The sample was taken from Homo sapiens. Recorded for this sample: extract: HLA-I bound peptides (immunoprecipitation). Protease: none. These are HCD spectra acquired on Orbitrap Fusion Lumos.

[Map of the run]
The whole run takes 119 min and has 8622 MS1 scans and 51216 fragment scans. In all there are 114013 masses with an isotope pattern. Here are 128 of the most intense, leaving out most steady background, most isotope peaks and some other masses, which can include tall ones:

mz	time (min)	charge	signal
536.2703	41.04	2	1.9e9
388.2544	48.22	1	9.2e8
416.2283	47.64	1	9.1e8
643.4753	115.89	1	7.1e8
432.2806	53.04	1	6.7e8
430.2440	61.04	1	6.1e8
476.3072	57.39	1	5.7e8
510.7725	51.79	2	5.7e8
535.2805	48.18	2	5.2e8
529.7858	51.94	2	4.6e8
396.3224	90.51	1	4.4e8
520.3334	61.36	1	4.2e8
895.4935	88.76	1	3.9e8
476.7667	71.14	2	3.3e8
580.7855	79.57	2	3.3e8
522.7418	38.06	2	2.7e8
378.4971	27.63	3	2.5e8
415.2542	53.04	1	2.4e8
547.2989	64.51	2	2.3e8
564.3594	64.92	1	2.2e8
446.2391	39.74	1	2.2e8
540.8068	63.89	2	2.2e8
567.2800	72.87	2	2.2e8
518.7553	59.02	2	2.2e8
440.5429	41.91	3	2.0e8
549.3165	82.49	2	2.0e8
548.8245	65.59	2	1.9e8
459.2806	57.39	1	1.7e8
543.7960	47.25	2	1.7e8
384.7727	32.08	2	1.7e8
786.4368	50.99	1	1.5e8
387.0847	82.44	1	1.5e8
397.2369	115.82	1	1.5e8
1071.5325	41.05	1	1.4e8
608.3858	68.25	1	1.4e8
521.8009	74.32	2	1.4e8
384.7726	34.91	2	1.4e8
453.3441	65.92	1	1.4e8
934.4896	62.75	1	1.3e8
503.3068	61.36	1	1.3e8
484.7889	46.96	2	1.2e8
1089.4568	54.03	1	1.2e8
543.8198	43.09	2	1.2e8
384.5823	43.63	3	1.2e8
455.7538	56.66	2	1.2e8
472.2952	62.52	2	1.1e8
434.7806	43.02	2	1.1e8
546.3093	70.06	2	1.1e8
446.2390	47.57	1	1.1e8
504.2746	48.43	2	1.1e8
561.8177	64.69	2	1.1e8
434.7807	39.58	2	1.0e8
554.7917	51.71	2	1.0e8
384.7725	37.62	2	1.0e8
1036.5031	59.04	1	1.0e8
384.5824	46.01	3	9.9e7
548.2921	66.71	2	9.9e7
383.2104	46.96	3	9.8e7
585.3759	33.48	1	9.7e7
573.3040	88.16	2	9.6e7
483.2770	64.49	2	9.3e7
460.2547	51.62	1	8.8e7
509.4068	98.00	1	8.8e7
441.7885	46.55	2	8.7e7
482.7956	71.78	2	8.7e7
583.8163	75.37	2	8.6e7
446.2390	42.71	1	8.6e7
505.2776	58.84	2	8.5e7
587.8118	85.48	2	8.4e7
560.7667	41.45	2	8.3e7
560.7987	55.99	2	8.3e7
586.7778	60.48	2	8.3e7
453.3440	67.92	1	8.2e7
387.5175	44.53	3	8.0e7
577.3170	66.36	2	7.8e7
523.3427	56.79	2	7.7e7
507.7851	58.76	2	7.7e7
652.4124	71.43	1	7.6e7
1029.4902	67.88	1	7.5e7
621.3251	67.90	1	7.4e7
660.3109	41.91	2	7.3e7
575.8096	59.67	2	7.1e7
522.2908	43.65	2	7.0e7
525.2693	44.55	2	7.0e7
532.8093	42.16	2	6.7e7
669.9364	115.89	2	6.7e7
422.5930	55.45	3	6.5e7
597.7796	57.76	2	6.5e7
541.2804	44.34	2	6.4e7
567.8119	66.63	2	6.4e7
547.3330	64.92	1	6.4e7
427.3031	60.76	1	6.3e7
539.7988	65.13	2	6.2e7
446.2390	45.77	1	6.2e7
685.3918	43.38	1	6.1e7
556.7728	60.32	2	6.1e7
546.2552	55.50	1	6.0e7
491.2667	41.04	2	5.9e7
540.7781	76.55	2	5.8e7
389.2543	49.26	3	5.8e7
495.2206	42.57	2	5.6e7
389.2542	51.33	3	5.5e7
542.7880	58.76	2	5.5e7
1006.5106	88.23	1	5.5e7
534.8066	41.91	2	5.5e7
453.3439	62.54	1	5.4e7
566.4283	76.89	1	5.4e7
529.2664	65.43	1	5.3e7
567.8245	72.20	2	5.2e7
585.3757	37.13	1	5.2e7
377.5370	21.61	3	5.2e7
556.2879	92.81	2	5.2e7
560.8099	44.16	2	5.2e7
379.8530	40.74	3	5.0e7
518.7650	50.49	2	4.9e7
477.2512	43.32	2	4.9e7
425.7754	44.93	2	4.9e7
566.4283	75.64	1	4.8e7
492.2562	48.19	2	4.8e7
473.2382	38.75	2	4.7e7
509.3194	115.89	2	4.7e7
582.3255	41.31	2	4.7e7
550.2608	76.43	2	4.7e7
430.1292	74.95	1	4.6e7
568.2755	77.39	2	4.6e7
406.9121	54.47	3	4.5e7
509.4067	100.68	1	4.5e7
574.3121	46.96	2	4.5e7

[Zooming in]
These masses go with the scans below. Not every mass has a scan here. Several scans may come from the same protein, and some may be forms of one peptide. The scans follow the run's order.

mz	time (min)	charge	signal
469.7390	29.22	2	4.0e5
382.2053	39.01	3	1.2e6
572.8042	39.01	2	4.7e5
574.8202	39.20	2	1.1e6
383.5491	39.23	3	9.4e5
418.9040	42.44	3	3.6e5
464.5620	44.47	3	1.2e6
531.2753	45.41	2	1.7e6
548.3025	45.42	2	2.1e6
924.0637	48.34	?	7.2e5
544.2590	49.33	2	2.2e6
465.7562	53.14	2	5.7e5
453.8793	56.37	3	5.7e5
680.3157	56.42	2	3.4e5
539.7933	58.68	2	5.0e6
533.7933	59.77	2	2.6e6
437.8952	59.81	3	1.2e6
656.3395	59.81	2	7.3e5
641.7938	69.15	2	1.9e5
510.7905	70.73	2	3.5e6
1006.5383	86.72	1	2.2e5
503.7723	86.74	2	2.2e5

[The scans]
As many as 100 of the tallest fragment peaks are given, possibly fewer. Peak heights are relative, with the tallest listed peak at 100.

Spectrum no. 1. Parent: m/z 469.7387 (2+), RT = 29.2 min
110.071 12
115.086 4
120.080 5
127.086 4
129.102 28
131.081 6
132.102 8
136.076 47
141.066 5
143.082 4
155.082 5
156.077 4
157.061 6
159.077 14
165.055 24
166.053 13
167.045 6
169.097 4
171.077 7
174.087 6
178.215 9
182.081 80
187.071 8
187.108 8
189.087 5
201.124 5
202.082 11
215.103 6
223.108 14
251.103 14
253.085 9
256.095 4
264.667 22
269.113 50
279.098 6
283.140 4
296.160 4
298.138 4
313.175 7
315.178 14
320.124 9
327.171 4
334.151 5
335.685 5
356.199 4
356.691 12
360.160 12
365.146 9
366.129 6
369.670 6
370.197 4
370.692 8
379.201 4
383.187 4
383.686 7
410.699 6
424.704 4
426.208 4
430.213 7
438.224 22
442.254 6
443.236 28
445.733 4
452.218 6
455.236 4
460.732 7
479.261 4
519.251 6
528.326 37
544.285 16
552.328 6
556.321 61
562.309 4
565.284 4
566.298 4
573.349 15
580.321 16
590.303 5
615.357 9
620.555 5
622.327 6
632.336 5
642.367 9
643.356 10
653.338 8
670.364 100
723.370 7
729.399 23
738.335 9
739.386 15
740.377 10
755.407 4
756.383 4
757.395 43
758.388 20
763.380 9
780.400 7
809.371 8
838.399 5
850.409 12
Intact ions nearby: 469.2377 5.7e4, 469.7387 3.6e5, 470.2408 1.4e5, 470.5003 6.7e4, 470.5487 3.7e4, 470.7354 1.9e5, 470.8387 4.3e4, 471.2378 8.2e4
First choice: ASRQINSY
Probability correct: 0.99
Alternative assignments: nothing close
Fragment assignments: 182.081 = y1 +Y | 269.113 = y2 +S | 780.400 = y6 | 159.077 = b2 +AS | 315.178 = b3 +R | 443.236 = b4 +Q | 556.321 = b5 +I | 670.364 = b6 +N | 335.685 = b6(2+) | 757.395 = b7 +S | 379.201 = b7(2+) | 251.103 = y2-H2O | 365.146 = y3-H2O | 366.129 = y3-NH3 | 763.380 = y6-NH3 | 850.409 = y7-NH3 | 141.066 = b2-H2O | 426.208 = b4-NH3 | 653.338 = b6-NH3 | 327.171 = b6-NH3(2+) | 739.386 = b7-H2O | 370.197 = b7-H2O(2+) | 370.692 = b7-NH3(2+) | 131.081 = a2 | 528.326 = a5 | 642.367 = a6 | 729.399 = a7 | 460.732 = parent-H2O(2+) | 174.087 = int NS-CO | 202.082 = int NS | 136.076 = imm(Y)

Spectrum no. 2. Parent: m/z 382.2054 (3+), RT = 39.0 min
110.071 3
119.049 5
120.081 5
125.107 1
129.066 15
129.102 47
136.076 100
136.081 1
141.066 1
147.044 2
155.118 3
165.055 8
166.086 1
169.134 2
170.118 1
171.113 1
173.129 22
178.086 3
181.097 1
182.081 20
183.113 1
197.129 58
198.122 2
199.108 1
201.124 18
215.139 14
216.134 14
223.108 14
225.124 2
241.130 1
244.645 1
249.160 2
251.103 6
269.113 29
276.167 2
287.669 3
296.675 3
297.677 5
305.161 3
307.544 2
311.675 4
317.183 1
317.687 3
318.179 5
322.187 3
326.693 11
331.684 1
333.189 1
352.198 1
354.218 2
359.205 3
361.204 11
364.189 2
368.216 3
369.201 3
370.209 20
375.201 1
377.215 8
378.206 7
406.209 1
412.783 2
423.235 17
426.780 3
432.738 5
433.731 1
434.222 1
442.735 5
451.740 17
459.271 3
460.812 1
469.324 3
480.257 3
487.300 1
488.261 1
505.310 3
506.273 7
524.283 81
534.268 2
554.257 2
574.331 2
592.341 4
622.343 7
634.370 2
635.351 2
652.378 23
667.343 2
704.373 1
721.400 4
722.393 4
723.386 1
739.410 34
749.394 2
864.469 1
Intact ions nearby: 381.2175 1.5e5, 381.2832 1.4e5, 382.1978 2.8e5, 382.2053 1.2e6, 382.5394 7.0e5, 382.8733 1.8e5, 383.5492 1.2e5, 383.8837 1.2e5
First choice: EIYSKTTRF
Probability correct: 0.99
Alternative assignments: nothing close
Fragment assignments: 166.086 = y1 +F | 322.187 = y2 +R | 423.235 = y3 +T | 524.283 = y4 +T | 652.378 = y5 +K | 326.693 = y5(2+) | 739.410 = y6 +S | 370.209 = y6(2+) | 451.740 = y7(2+) +Y | 305.161 = y2-NH3 | 406.209 = y3-NH3 | 506.273 = y4-H2O | 634.370 = y5-H2O | 635.351 = y5-NH3 | 317.687 = y5-H2O(2+) | 318.179 = y5-NH3(2+) | 721.400 = y6-H2O | 361.204 = y6-H2O(2+) | 442.735 = y7-H2O(2+) | 225.124 = b2-H2O | 215.139 = a2 | 378.206 = a3 | 198.122 = int SK-H2O | 216.134 = int SK | 223.108 = int YS-CO | 251.103 = int YS | 317.183 = int SKT | 359.205 = int TTR | 364.189 = int IYS | 487.300 = int KTTR | 120.081 = imm(F) | 136.076 = imm(Y)

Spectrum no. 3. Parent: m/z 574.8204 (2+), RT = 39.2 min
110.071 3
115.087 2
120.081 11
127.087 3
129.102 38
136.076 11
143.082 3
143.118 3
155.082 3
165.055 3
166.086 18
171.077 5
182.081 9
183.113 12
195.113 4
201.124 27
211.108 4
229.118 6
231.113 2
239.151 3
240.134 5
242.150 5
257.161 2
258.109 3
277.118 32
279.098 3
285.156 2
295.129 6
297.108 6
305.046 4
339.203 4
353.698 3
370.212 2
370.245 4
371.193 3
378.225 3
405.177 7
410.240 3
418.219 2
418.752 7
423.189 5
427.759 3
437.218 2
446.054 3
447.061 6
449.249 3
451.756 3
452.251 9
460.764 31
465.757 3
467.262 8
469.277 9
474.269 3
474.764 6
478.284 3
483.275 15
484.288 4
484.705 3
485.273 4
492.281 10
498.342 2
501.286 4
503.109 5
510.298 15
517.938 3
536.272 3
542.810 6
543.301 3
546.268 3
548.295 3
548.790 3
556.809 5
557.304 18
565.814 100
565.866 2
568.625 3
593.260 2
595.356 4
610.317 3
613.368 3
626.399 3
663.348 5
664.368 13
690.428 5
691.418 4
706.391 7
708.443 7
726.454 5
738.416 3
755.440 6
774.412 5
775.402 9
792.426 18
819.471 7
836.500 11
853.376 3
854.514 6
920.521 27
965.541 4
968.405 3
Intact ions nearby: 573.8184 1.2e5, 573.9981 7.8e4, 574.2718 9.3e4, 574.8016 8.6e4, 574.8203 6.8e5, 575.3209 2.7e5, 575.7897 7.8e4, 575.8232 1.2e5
First choice: EVKQKLQEF
Probability correct: 0.99
Alternative assignments: nothing close
Fragment assignments: 166.086 = y1 +F | 295.129 = y2 +E | 423.189 = y3 +Q | 536.272 = y4 +L | 664.368 = y5 +K | 792.426 = y6 +Q | 920.521 = y7 +K | 460.764 = y7(2+) | 510.298 = y8(2+) +V | 229.118 = b2 +EV | 485.273 = b4 +KQ | 613.368 = b5 +K | 726.454 = b6 +L | 854.514 = b7 +Q | 427.759 = b7(2+) | 492.281 = b8(2+) +E | 277.118 = y2-H2O | 405.177 = y3-H2O | 774.412 = y6-H2O | 775.402 = y6-NH3 | 451.756 = y7-H2O(2+) | 452.251 = y7-NH3(2+) | 211.108 = b2-H2O | 339.203 = b3-H2O | 467.262 = b4-H2O | 595.356 = b5-H2O | 708.443 = b6-H2O | 836.500 = b7-H2O | 418.752 = b7-H2O(2+) | 965.541 = b8-H2O | 483.275 = b8-H2O(2+) | 201.124 = a2 | 565.814 = parent-H2O(2+) | 242.150 = int LQ | 257.161 = int KQ | 258.109 = int QE | 370.245 = int QKL | 371.193 = int LQE | 498.342 = int KQKL | 120.081 = imm(F)

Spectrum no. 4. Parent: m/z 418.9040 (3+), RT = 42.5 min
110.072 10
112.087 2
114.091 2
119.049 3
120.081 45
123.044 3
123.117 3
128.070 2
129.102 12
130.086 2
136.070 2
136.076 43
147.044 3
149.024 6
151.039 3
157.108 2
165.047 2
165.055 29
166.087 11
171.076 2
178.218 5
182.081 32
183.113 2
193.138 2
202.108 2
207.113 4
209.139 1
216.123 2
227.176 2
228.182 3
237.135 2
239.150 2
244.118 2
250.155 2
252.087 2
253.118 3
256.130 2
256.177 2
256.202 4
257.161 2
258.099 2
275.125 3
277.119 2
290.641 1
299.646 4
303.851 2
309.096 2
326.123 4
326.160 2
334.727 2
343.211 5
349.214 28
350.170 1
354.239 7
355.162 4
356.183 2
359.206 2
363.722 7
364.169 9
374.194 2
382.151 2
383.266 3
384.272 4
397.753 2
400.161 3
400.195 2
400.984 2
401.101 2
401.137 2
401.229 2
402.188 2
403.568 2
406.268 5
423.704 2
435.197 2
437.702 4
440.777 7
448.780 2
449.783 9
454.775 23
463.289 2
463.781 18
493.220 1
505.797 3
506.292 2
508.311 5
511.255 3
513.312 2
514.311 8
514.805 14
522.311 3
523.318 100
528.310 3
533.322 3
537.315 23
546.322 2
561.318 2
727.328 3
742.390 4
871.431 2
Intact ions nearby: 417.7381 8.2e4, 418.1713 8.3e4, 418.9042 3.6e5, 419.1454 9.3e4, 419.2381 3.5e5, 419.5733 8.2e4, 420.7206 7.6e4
First choice: RVKEGRLSFY
Probability correct: 0.99
Alternative assignments: nothing close
Fragment assignments: 182.081 = y1 +Y | 742.390 = y6 | 871.431 = y7 +E | 256.177 = b2 +RV | 384.272 = b3 +K | 513.312 = b4 +E | 257.161 = b4(2+) | 363.722 = b6(2+) +GR | 463.781 = b8(2+) +LS | 537.315 = b9(2+) +F | 511.255 = y4-H2O | 239.150 = b2-NH3 | 120.081 = b2-NH3(2+) | 454.775 = b8-H2O(2+) | 528.310 = b9-H2O(2+) | 228.182 = a2 | 112.087 = imm(R-NH3) | 136.076 = imm(Y)

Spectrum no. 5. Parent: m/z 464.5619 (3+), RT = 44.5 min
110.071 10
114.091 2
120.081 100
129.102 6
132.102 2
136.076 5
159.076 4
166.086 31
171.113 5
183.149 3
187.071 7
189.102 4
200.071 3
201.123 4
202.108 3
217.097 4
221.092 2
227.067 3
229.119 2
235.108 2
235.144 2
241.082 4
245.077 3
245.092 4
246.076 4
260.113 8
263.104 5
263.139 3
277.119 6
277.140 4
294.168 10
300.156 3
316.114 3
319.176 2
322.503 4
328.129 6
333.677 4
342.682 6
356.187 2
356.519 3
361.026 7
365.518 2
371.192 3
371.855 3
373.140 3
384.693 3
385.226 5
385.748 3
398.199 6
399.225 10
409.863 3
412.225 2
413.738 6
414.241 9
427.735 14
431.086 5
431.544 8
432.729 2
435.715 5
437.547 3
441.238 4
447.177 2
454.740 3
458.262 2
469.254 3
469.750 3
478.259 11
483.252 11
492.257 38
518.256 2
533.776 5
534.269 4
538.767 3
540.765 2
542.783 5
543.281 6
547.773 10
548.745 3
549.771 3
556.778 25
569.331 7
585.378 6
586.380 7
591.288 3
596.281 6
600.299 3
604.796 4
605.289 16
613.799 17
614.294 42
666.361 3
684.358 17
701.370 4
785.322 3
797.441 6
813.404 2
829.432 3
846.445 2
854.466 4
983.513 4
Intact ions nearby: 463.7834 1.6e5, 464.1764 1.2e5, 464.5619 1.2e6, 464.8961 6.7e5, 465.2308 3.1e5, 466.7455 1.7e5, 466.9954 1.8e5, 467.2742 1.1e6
First choice: HRFKDLGEENF
Probability correct: 0.99
Alternative assignments: nothing close
Fragment assignments: 166.086 = y1 +F | 294.168 = b2 +HR | 441.238 = b3 +F | 569.331 = b4 +K | 684.358 = b5 +D | 342.682 = b5(2+) | 797.441 = b6 +L | 399.225 = b6(2+) | 854.466 = b7 +G | 427.735 = b7(2+) | 983.513 = b8 +E | 492.257 = b8(2+) | 556.778 = b9(2+) +E | 613.799 = b10(2+) +N | 263.104 = y2-NH3 | 277.140 = b2-NH3 | 333.677 = b5-H2O(2+) | 483.252 = b8-H2O(2+) | 547.773 = b9-H2O(2+) | 604.796 = b10-H2O(2+) | 605.289 = b10-NH3(2+) | 159.076 = int GE-CO | 171.113 = int LG | 187.071 = int GE | 201.123 = int DL-CO | 229.119 = int DL | 300.156 = int LGE | 316.114 = int GEE | 110.071 = imm(H) | 120.081 = imm(F)

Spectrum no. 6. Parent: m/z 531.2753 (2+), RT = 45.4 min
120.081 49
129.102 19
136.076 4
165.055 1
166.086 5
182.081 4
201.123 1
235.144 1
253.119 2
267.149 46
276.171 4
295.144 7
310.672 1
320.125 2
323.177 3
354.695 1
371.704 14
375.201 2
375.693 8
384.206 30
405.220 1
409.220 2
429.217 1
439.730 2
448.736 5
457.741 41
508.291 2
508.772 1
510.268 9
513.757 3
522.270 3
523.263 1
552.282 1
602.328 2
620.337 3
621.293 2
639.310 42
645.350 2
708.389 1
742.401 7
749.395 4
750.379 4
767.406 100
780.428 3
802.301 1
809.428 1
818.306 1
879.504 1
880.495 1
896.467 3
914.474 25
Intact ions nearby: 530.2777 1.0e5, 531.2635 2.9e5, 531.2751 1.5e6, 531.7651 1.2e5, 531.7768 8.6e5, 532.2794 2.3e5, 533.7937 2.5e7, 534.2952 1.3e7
First choice: FFKERTSF
Probability correct: 0.99
Alternative assignments: nothing close
Fragment assignments: 166.086 = y1 +F | 253.119 = y2 +S | 510.268 = y4 +RT | 639.310 = y5 +E | 767.406 = y6 +K | 384.206 = y6(2+) | 914.474 = y7 +F | 457.741 = y7(2+) | 295.144 = b2 +FF | 552.282 = b4 +KE | 708.389 = b5 +R | 354.695 = b5(2+) | 809.428 = b6 +T | 405.220 = b6(2+) | 896.467 = b7 +S | 448.736 = b7(2+) | 749.395 = y6-H2O | 750.379 = y6-NH3 | 375.201 = y6-H2O(2+) | 375.693 = y6-NH3(2+) | 439.730 = b7-H2O(2+) | 267.149 = a2 | 522.270 = parent-H2O(2+) | 276.171 = int FK | 120.081 = imm(F)
Probable second peptide in the scan: FGDPHVRSF/2 at m/z 531.26, with 320.125 = b3 | 409.220 = y3 | 508.291 = y4 | 645.350 = y5 | 742.401 = y6

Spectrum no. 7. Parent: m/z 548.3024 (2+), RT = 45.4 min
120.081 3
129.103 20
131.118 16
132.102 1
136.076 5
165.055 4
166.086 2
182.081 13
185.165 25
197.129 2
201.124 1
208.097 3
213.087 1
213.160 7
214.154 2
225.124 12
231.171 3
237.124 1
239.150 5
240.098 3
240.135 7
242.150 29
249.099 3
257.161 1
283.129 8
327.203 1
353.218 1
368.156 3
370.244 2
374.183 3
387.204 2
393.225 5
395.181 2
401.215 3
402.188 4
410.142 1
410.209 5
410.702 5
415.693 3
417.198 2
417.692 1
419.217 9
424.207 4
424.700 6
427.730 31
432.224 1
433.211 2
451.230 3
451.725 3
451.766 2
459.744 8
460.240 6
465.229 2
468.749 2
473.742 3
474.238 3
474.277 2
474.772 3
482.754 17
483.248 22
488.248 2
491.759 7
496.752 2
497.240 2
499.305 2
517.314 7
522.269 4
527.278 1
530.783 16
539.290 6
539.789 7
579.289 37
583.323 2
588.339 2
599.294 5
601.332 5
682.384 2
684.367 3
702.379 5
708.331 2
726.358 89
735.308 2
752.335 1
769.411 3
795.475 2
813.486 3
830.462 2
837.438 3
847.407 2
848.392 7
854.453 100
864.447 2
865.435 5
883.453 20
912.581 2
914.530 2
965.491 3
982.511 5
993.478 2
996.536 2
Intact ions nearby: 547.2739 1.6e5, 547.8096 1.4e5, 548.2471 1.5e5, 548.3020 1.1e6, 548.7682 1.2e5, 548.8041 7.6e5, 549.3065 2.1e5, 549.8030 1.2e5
First choice: LQKFGERAF
Probability correct: 0.99
Alternative assignments: nothing close
Fragment assignments: 166.086 = y1 +F | 237.124 = y2 +A | 393.225 = y3 +R | 522.269 = y4 +E | 579.289 = y5 +G | 726.358 = y6 +F | 854.453 = y7 +K | 427.730 = y7(2+) | 982.511 = y8 +Q | 491.759 = y8(2+) | 242.150 = b2 +LQ | 370.244 = b3 +K | 517.314 = b4 +F | 419.217 = y7-NH3(2+) | 965.491 = y8-NH3 | 482.754 = y8-H2O(2+) | 483.248 = y8-NH3(2+) | 225.124 = b2-NH3 | 353.218 = b3-NH3 | 499.305 = b4-H2O | 214.154 = a2 | 539.789 = parent-NH3(2+) | 257.161 = int QK | 120.081 = imm(F)

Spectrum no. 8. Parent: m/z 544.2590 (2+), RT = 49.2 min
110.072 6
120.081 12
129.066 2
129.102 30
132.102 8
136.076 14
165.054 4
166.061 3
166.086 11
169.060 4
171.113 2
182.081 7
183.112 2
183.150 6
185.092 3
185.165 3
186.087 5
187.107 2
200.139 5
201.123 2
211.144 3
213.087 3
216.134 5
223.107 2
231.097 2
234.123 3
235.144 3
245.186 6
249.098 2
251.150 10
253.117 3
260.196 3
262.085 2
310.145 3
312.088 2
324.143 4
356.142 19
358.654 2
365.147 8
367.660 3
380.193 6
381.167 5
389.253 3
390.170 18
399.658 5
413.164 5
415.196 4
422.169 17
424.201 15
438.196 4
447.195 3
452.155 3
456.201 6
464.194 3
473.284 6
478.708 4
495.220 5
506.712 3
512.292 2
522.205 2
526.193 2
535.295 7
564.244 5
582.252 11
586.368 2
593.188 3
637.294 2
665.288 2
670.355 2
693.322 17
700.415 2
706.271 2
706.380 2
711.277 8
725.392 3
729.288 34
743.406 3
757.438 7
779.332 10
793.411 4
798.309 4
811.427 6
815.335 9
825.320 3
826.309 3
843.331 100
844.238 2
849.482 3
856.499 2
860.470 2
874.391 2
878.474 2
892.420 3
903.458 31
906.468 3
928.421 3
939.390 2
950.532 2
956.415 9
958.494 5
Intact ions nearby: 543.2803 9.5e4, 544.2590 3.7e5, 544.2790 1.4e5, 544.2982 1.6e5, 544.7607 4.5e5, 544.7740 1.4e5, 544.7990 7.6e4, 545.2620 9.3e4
First choice: IHEDSM(+15.99)NLL
Probability correct: 0.99
Alternative assignments: nothing close
Fragment assignments: 132.102 = y1 +L | 245.186 = y2 +L | 251.150 = b2 +IH | 380.193 = b3 +E | 495.220 = b4 +D | 582.252 = b5 +S | 729.288 = b6 +M(+15.99) | 365.147 = b6(2+) | 843.331 = b7 +N | 422.169 = b7(2+) | 956.415 = b8 +L | 478.708 = b8(2+) | 564.244 = b5-H2O | 665.288 = b6-CH4SO | 711.277 = b6-H2O | 356.142 = b6-H2O(2+) | 779.332 = b7-CH4SO | 825.320 = b7-H2O | 826.309 = b7-NH3 | 413.164 = b7-H2O(2+) | 892.420 = b8-CH4SO | 939.390 = b8-NH3 | 815.335 = a7 | 928.421 = a8 | 262.085 = int M(+15.99)N | 110.072 = imm(H)

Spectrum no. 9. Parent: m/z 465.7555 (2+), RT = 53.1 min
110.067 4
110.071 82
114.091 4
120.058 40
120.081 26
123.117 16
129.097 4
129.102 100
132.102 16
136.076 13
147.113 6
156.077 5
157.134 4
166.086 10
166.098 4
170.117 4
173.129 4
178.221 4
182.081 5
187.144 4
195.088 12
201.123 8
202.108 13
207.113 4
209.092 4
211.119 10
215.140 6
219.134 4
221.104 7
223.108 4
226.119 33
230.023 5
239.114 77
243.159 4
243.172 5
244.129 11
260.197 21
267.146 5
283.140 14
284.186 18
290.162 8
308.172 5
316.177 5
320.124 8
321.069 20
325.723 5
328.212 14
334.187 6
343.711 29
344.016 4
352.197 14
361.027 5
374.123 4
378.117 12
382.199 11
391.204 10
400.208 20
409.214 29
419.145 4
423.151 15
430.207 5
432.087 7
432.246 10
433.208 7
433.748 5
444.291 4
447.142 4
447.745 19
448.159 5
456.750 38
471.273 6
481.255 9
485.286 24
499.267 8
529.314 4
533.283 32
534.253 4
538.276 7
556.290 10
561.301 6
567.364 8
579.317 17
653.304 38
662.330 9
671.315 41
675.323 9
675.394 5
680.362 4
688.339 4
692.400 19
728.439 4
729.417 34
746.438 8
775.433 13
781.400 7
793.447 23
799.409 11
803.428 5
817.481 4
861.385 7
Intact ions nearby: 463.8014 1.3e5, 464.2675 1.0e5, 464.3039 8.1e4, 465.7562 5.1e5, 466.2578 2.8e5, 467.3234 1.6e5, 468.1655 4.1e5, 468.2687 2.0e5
First choice: HTLFGDKL
Probability correct: 0.99
Alternative assignments: nothing close
Fragment assignments: 132.102 = y1 +L | 260.197 = y2 +K | 432.246 = y4 +GD | 579.317 = y5 +F | 290.162 = y5(2+) | 692.400 = y6 +L | 793.447 = y7 +T | 239.114 = b2 +HT | 352.197 = b3 +L | 499.267 = b4 +F | 556.290 = b5 +G | 671.315 = b6 +D | 799.409 = b7 +K | 400.208 = b7(2+) | 114.091 = y1-H2O | 243.172 = y2-NH3 | 561.301 = y5-H2O | 775.433 = y7-H2O | 221.104 = b2-H2O | 334.187 = b3-H2O | 481.255 = b4-H2O | 538.276 = b5-H2O | 653.304 = b6-H2O | 781.400 = b7-H2O | 391.204 = b7-H2O(2+) | 211.119 = a2 | 471.273 = a4 | 456.750 = parent-H2O(2+) | 187.144 = int TL-CO | 215.140 = int TL | 244.129 = int DK | 320.124 = int FGD | 433.208 = int LFGD | 110.071 = imm(H) | 120.081 = imm(F)

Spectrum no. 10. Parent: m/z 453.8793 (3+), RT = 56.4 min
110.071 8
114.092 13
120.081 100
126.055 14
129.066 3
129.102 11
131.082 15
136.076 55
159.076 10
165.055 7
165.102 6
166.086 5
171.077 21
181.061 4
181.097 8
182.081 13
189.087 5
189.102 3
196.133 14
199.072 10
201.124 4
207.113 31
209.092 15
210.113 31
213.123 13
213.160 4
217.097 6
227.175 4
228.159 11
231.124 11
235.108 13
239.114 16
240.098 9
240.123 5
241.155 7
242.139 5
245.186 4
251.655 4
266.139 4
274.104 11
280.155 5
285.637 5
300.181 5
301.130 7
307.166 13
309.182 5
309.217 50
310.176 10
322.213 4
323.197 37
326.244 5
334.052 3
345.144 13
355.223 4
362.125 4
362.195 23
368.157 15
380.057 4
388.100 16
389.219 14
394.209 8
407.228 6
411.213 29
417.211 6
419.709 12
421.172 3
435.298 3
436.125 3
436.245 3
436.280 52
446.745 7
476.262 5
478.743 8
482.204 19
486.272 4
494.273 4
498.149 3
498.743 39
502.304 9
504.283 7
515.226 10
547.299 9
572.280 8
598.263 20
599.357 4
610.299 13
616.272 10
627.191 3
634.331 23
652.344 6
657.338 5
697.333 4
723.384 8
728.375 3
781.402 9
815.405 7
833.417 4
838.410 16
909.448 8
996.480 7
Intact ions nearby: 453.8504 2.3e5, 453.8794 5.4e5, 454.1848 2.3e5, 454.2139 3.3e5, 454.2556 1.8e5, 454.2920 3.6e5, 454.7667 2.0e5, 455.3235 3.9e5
First choice: ESFSADIKHYY
Probability correct: 0.99
Alternative assignments: nothing close
Fragment assignments: 182.081 = y1 +Y | 345.144 = y2 +Y | 482.204 = y3 +H | 610.299 = y4 +K | 723.384 = y5 +I | 362.195 = y5(2+) | 838.410 = y6 +D | 419.709 = y6(2+) | 909.448 = y7 +A | 996.480 = y8 +S | 498.743 = y8(2+) | 572.280 = y9(2+) +F | 199.072 = b2-H2O | 189.087 = a2 | 274.104 = int SAD | 421.172 = int FSAD | 494.273 = int DIKH | 110.071 = imm(H) | 120.081 = imm(F) | 136.076 = imm(Y)

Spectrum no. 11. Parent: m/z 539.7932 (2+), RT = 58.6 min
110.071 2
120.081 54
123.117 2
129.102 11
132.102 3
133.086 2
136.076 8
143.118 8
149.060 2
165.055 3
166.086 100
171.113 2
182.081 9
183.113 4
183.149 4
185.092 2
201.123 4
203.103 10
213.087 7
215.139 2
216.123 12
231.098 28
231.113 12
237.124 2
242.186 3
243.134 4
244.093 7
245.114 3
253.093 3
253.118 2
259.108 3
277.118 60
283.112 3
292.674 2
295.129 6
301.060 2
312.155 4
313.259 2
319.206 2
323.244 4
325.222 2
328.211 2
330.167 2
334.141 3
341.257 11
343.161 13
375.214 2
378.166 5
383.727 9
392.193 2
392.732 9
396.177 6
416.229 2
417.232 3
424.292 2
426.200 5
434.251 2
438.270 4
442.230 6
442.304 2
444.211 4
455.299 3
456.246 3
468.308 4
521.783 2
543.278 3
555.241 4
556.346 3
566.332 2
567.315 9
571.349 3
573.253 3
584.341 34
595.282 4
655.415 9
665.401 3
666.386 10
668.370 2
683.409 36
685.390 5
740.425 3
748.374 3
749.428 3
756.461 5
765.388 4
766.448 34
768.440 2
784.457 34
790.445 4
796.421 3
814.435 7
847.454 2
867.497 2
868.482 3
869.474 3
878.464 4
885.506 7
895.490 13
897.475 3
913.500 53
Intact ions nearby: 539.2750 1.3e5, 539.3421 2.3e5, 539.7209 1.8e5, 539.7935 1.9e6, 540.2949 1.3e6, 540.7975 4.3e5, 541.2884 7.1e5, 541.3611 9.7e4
First choice: KLVNEVTEF
Probability correct: 0.99
Alternative assignments: nothing close
Fragment assignments: 166.086 = y1 +F | 295.129 = y2 +E | 396.177 = y3 +T | 242.186 = b2 +KL | 341.257 = b3 +V | 455.299 = b4 +N | 584.341 = b5 +E | 292.674 = b5(2+) | 683.409 = b6 +V | 784.457 = b7 +T | 392.732 = b7(2+) | 913.500 = b8 +E | 277.118 = y2-H2O | 378.166 = y3-H2O | 323.244 = b3-H2O | 438.270 = b4-NH3 | 566.332 = b5-H2O | 567.315 = b5-NH3 | 665.401 = b6-H2O | 666.386 = b6-NH3 | 766.448 = b7-H2O | 383.727 = b7-H2O(2+) | 895.490 = b8-H2O | 313.259 = a3 | 556.346 = a5 | 655.415 = a6 | 756.461 = a7 | 885.506 = a8 | 183.113 = int VT-H2O | 201.123 = int VT | 203.103 = int TE-CO | 213.087 = int TE-H2O | 231.098 = int TE | 244.093 = int NE | 312.155 = int EVT-H2O | 330.167 = int EVT | 343.161 = int VNE | 442.230 = int VNEV | 444.211 = int NEVT | 456.246 = int LVNE | 120.081 = imm(F)

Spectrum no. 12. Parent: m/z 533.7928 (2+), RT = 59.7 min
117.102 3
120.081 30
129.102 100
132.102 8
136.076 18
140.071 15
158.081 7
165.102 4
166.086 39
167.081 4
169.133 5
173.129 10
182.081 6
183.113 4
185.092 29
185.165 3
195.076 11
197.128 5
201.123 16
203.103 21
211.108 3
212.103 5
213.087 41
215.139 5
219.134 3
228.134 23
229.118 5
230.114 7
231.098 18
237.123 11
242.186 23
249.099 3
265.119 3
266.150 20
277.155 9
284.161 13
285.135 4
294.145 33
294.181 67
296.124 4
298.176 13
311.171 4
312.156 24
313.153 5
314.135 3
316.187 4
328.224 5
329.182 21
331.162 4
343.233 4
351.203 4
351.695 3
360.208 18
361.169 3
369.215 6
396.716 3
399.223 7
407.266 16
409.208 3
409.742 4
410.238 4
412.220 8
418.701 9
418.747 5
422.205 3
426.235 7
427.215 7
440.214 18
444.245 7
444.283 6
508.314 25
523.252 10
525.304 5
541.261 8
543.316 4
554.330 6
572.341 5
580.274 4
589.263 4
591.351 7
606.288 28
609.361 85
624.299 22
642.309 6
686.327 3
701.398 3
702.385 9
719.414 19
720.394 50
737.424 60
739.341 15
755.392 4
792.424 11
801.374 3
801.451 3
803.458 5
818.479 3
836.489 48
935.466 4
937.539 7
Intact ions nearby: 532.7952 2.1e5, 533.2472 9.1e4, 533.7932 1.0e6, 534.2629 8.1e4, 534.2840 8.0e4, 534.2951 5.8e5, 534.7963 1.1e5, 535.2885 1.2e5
First choice: ETVQTTLKF
Probability correct: 0.99
Alternative assignments: nothing close
Fragment assignments: 166.086 = y1 +F | 294.181 = y2 +K | 407.266 = y3 +L | 508.314 = y4 +T | 609.361 = y5 +T | 737.424 = y6 +Q | 369.215 = y6(2+) | 836.489 = y7 +V | 418.747 = y7(2+) | 937.539 = y8 +T | 231.098 = b2 +ET | 277.155 = y2-NH3 | 591.351 = y5-H2O | 719.414 = y6-H2O | 720.394 = y6-NH3 | 360.208 = y6-H2O(2+) | 818.479 = y7-H2O | 409.742 = y7-H2O(2+) | 410.238 = y7-NH3(2+) | 213.087 = b2-H2O | 312.156 = b3-H2O | 440.214 = b4-H2O | 541.261 = b5-H2O | 642.309 = b6-H2O | 755.392 = b7-H2O | 203.103 = a2 | 173.129 = int TV-CO | 183.113 = int TV-H2O | 197.128 = int TL-H2O | 201.123 = int TV | 212.103 = int QT-H2O | 215.139 = int TL | 228.134 = int VQ | 230.114 = int QT | 242.186 = int LK | 298.176 = int TTL-H2O | 311.171 = int TVQ-H2O | 313.153 = int QTT-H2O | 316.187 = int TTL | 329.182 = int TVQ | 331.162 = int QTT | 343.233 = int TLK | 444.245 = int QTTL | 444.283 = int TTLK | 120.081 = imm(F)

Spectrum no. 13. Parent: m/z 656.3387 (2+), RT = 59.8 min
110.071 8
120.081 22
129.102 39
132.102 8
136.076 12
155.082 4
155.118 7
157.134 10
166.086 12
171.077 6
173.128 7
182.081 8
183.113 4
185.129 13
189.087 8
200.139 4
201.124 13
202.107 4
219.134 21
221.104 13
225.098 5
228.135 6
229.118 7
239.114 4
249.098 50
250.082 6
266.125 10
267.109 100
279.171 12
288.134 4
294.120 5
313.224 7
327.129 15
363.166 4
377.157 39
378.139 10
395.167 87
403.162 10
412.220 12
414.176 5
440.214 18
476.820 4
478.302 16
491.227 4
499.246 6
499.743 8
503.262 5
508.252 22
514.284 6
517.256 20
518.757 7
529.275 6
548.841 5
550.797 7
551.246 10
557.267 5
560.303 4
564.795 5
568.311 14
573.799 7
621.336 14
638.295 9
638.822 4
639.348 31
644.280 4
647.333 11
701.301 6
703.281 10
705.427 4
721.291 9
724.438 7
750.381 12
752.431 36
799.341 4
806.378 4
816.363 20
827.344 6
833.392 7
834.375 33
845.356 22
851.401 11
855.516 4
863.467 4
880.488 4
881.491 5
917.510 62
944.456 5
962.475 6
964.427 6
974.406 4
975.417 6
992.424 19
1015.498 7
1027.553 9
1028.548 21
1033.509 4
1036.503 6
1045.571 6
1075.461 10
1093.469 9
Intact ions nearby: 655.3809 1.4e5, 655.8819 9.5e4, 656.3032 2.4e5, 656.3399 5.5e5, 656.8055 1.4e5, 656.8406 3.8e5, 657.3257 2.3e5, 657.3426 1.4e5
First choice: EHQPDNIKALF
Probability correct: 0.99
Alternative assignments: nothing close
Fragment assignments: 166.086 = y1 +F | 279.171 = y2 +L | 478.302 = y4 +KA | 705.427 = y6 +NI | 917.510 = y8 +PD | 1045.571 = y9 +Q | 267.109 = b2 +EH | 395.167 = b3 +Q | 721.291 = b6 +PDN | 834.375 = b7 +I | 962.475 = b8 +K | 1033.509 = b9 +A | 517.256 = b9(2+) | 573.799 = b10(2+) +L | 1027.553 = y9-H2O | 1028.548 = y9-NH3 | 514.284 = y9-H2O(2+) | 249.098 = b2-H2O | 377.157 = b3-H2O | 378.139 = b3-NH3 | 703.281 = b6-H2O | 816.363 = b7-H2O | 944.456 = b8-H2O | 1015.498 = b9-H2O | 508.252 = b9-H2O(2+) | 564.795 = b10-H2O(2+) | 239.114 = a2 | 806.378 = a7 | 647.333 = parent-H2O(2+) | 157.134 = int AL-CO | 185.129 = int AL | 200.139 = int KA | 228.135 = int NI | 266.125 = int HQ | 313.224 = int IKA | 327.129 = int PDN | 440.214 = int PDNI | 568.311 = int PDNIK | 639.348 = int PDNIKA | 110.071 = imm(H) | 120.081 = imm(F)

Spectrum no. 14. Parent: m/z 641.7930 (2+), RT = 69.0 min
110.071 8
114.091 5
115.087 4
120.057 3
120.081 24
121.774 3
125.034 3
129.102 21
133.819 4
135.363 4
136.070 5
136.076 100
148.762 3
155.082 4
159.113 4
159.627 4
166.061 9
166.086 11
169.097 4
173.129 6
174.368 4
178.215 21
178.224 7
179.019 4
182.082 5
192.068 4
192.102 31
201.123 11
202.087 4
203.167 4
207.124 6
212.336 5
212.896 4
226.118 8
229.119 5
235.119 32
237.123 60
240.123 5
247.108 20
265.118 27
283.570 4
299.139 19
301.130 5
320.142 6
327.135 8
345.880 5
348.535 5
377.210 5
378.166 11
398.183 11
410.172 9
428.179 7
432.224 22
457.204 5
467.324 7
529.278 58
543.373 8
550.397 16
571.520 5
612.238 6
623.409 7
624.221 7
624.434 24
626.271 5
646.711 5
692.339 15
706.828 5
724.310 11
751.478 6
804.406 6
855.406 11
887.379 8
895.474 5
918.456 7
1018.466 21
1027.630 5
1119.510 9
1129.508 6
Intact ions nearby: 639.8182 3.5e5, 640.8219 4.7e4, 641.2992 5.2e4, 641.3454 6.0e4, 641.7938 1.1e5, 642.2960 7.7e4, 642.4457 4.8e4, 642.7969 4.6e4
First choice: YTYYYPHYL
Probability correct: 0.99
Alternative assignments: nothing close
Fragment assignments: 432.224 = y3 +HYL | 529.278 = y4 +P | 692.339 = y5 +Y | 855.406 = y6 +Y | 1018.466 = y7 +Y | 1119.510 = y8 +T | 265.118 = b2 +YT | 428.179 = b3 +Y | 114.091 = y1-H2O | 247.108 = b2-H2O | 410.172 = b3-H2O | 237.123 = a2 | 207.124 = int PH-CO | 235.119 = int PH | 299.139 = int YY-CO | 301.130 = int HY | 327.135 = int YY | 398.183 = int YPH | 110.071 = imm(H) | 136.076 = imm(Y)

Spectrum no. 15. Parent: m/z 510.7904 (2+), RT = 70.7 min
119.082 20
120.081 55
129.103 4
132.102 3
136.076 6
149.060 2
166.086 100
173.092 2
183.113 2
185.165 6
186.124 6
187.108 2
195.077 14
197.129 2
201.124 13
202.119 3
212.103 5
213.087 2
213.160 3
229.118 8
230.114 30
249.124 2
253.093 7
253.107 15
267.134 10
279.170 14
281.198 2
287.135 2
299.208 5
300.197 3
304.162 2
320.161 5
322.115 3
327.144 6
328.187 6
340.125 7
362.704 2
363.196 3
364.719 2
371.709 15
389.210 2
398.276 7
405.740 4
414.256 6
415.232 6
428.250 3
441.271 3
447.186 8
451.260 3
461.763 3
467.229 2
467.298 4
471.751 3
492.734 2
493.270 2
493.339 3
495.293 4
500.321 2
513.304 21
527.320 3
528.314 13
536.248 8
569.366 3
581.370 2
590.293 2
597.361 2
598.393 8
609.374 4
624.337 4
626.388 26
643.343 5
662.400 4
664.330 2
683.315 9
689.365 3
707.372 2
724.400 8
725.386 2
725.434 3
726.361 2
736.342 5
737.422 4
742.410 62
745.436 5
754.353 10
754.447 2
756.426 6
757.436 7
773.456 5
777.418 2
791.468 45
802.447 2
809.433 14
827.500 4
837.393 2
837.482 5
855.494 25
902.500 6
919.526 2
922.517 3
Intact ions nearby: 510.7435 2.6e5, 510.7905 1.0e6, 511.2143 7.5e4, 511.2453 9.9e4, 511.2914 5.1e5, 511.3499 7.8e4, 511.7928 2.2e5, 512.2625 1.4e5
First choice: TQGKIVDLF
Probability correct: 0.99
Alternative assignments: nothing close
Fragment assignments: 166.086 = y1 +F | 279.170 = y2 +L | 493.270 = y4 +VD | 791.468 = y7 +GKI | 919.526 = y8 +Q | 230.114 = b2 +TQ | 287.135 = b3 +G | 415.232 = b4 +K | 528.314 = b5 +I | 742.410 = b7 +VD | 371.709 = b7(2+) | 855.494 = b8 +L | 428.250 = b8(2+) | 773.456 = y7-H2O | 902.500 = y8-NH3 | 451.260 = y8-H2O(2+) | 212.103 = b2-H2O | 213.087 = b2-NH3 | 609.374 = b6-H2O | 724.400 = b7-H2O | 725.386 = b7-NH3 | 362.704 = b7-H2O(2+) | 363.196 = b7-NH3(2+) | 837.482 = b8-H2O | 202.119 = a2 | 500.321 = a5 | 827.500 = a8 | 185.165 = int IV-CO | 186.124 = int GK | 201.124 = int DL-CO | 213.160 = int IV | 229.118 = int DL | 299.208 = int GKI | 328.187 = int IVD | 398.276 = int GKIV | 441.271 = int IVDL | 120.081 = imm(F)
Probable second peptide in the scan: DHSPVFATF/2 at m/z 510.74, with 253.093 = b2 | 267.134 = y2 | 340.125 = b3 | 536.248 = b5 | 683.315 = b6 | 754.353 = b7

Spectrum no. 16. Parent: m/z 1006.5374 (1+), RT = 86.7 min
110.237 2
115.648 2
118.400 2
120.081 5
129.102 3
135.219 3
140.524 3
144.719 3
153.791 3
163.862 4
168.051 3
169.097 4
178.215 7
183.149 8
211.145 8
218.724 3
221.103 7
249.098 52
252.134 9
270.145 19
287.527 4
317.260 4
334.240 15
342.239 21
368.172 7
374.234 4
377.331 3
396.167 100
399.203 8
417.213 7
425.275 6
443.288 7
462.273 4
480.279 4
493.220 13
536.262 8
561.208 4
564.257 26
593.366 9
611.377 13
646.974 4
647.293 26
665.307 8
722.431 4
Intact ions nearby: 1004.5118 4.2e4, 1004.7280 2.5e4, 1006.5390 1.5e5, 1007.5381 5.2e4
First choice: (-17.03)-QHFPATPLL
Probability correct: 0.99
Alternative assignments: nothing close
Fragment assignments: 342.239 = y3 +PLL | 443.288 = y4 +T | 611.377 = y6 +PA | 249.098 = b2 +(-17.03)-QH | 396.167 = b3 +F | 493.220 = b4 +P | 564.257 = b5 +A | 665.307 = b6 +T | 425.275 = y4-H2O | 593.366 = y6-H2O | 647.293 = b6-H2O | 221.103 = a2 | 368.172 = a3 | 536.262 = a5 | 169.097 = int PA | 183.149 = int PL-CO | 211.145 = int PL | 252.134 = int PAT-H2O | 270.145 = int PAT | 417.213 = int FPAT | 480.279 = int PATPL | 120.081 = imm(F)

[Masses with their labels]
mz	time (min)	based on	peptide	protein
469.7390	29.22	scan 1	ASRQINSY	SERPINA6
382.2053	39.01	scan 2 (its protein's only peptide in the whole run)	EIYSKTTRF	RFC2 (rests on one peptide)
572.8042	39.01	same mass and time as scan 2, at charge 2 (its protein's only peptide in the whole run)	EIYSKTTRF	RFC2 (rests on one peptide)
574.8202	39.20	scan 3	EVKQKLQEF	HDAC9
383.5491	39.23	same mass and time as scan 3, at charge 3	EVKQKLQEF	HDAC9
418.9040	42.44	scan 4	RVKEGRLSFY	PLPP1
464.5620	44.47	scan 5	HRFKDLGEENF	ALB
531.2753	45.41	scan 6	FFKERTSF	PLPP1
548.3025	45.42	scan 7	LQKFGERAF	ALB
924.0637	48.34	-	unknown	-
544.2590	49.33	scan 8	IHEDSM(+15.99)NLL	HDAC9
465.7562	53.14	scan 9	HTLFGDKL	ALB
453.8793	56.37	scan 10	ESFSADIKHYY	SERPINA6
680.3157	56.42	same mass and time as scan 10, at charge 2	ESFSADIKHYY	SERPINA6
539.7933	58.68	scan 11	KLVNEVTEF	ALB
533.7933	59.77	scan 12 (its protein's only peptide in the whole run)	ETVQTTLKF	RWDD1 (rests on one peptide)
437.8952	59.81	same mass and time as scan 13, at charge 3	EHQPDNIKALF	FKBP8
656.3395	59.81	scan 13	EHQPDNIKALF	FKBP8
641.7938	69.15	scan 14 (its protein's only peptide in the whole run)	YTYYYPHYL	RBMS3 (rests on one peptide)
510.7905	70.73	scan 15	TQGKIVDLF	SERPINA6
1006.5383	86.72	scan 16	(-17.03)-QHFPATPLL	ACLY
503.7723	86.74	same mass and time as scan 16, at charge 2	(-17.03)-QHFPATPLL	ACLY

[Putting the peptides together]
- Scans 1, 10 and 15: 3 peptides of Corticosteroid-binding globulin (SERPINA6, P08185). These scans cover residues 141-151, 166-173 and 178-186 of its 405 residues.
- Scans 3 and 8: 2 peptides of Histone deacetylase 9 (HDAC9, Q9UKV0). These scans cover residues 142-150 and 311-319 of its 1011 residues.
- Scans 4 and 6: 2 peptides of Phospholipid phosphatase 1 (PLPP1, O14494). These scans cover residues 159-168 and 249-256 of its 284 residues.
- Scans 5, 7, 9 and 11: 4 peptides of Albumin (ALB, P02768). These scans cover residues 33-43, 65-73, 91-98 and 227-235 of its 609 residues.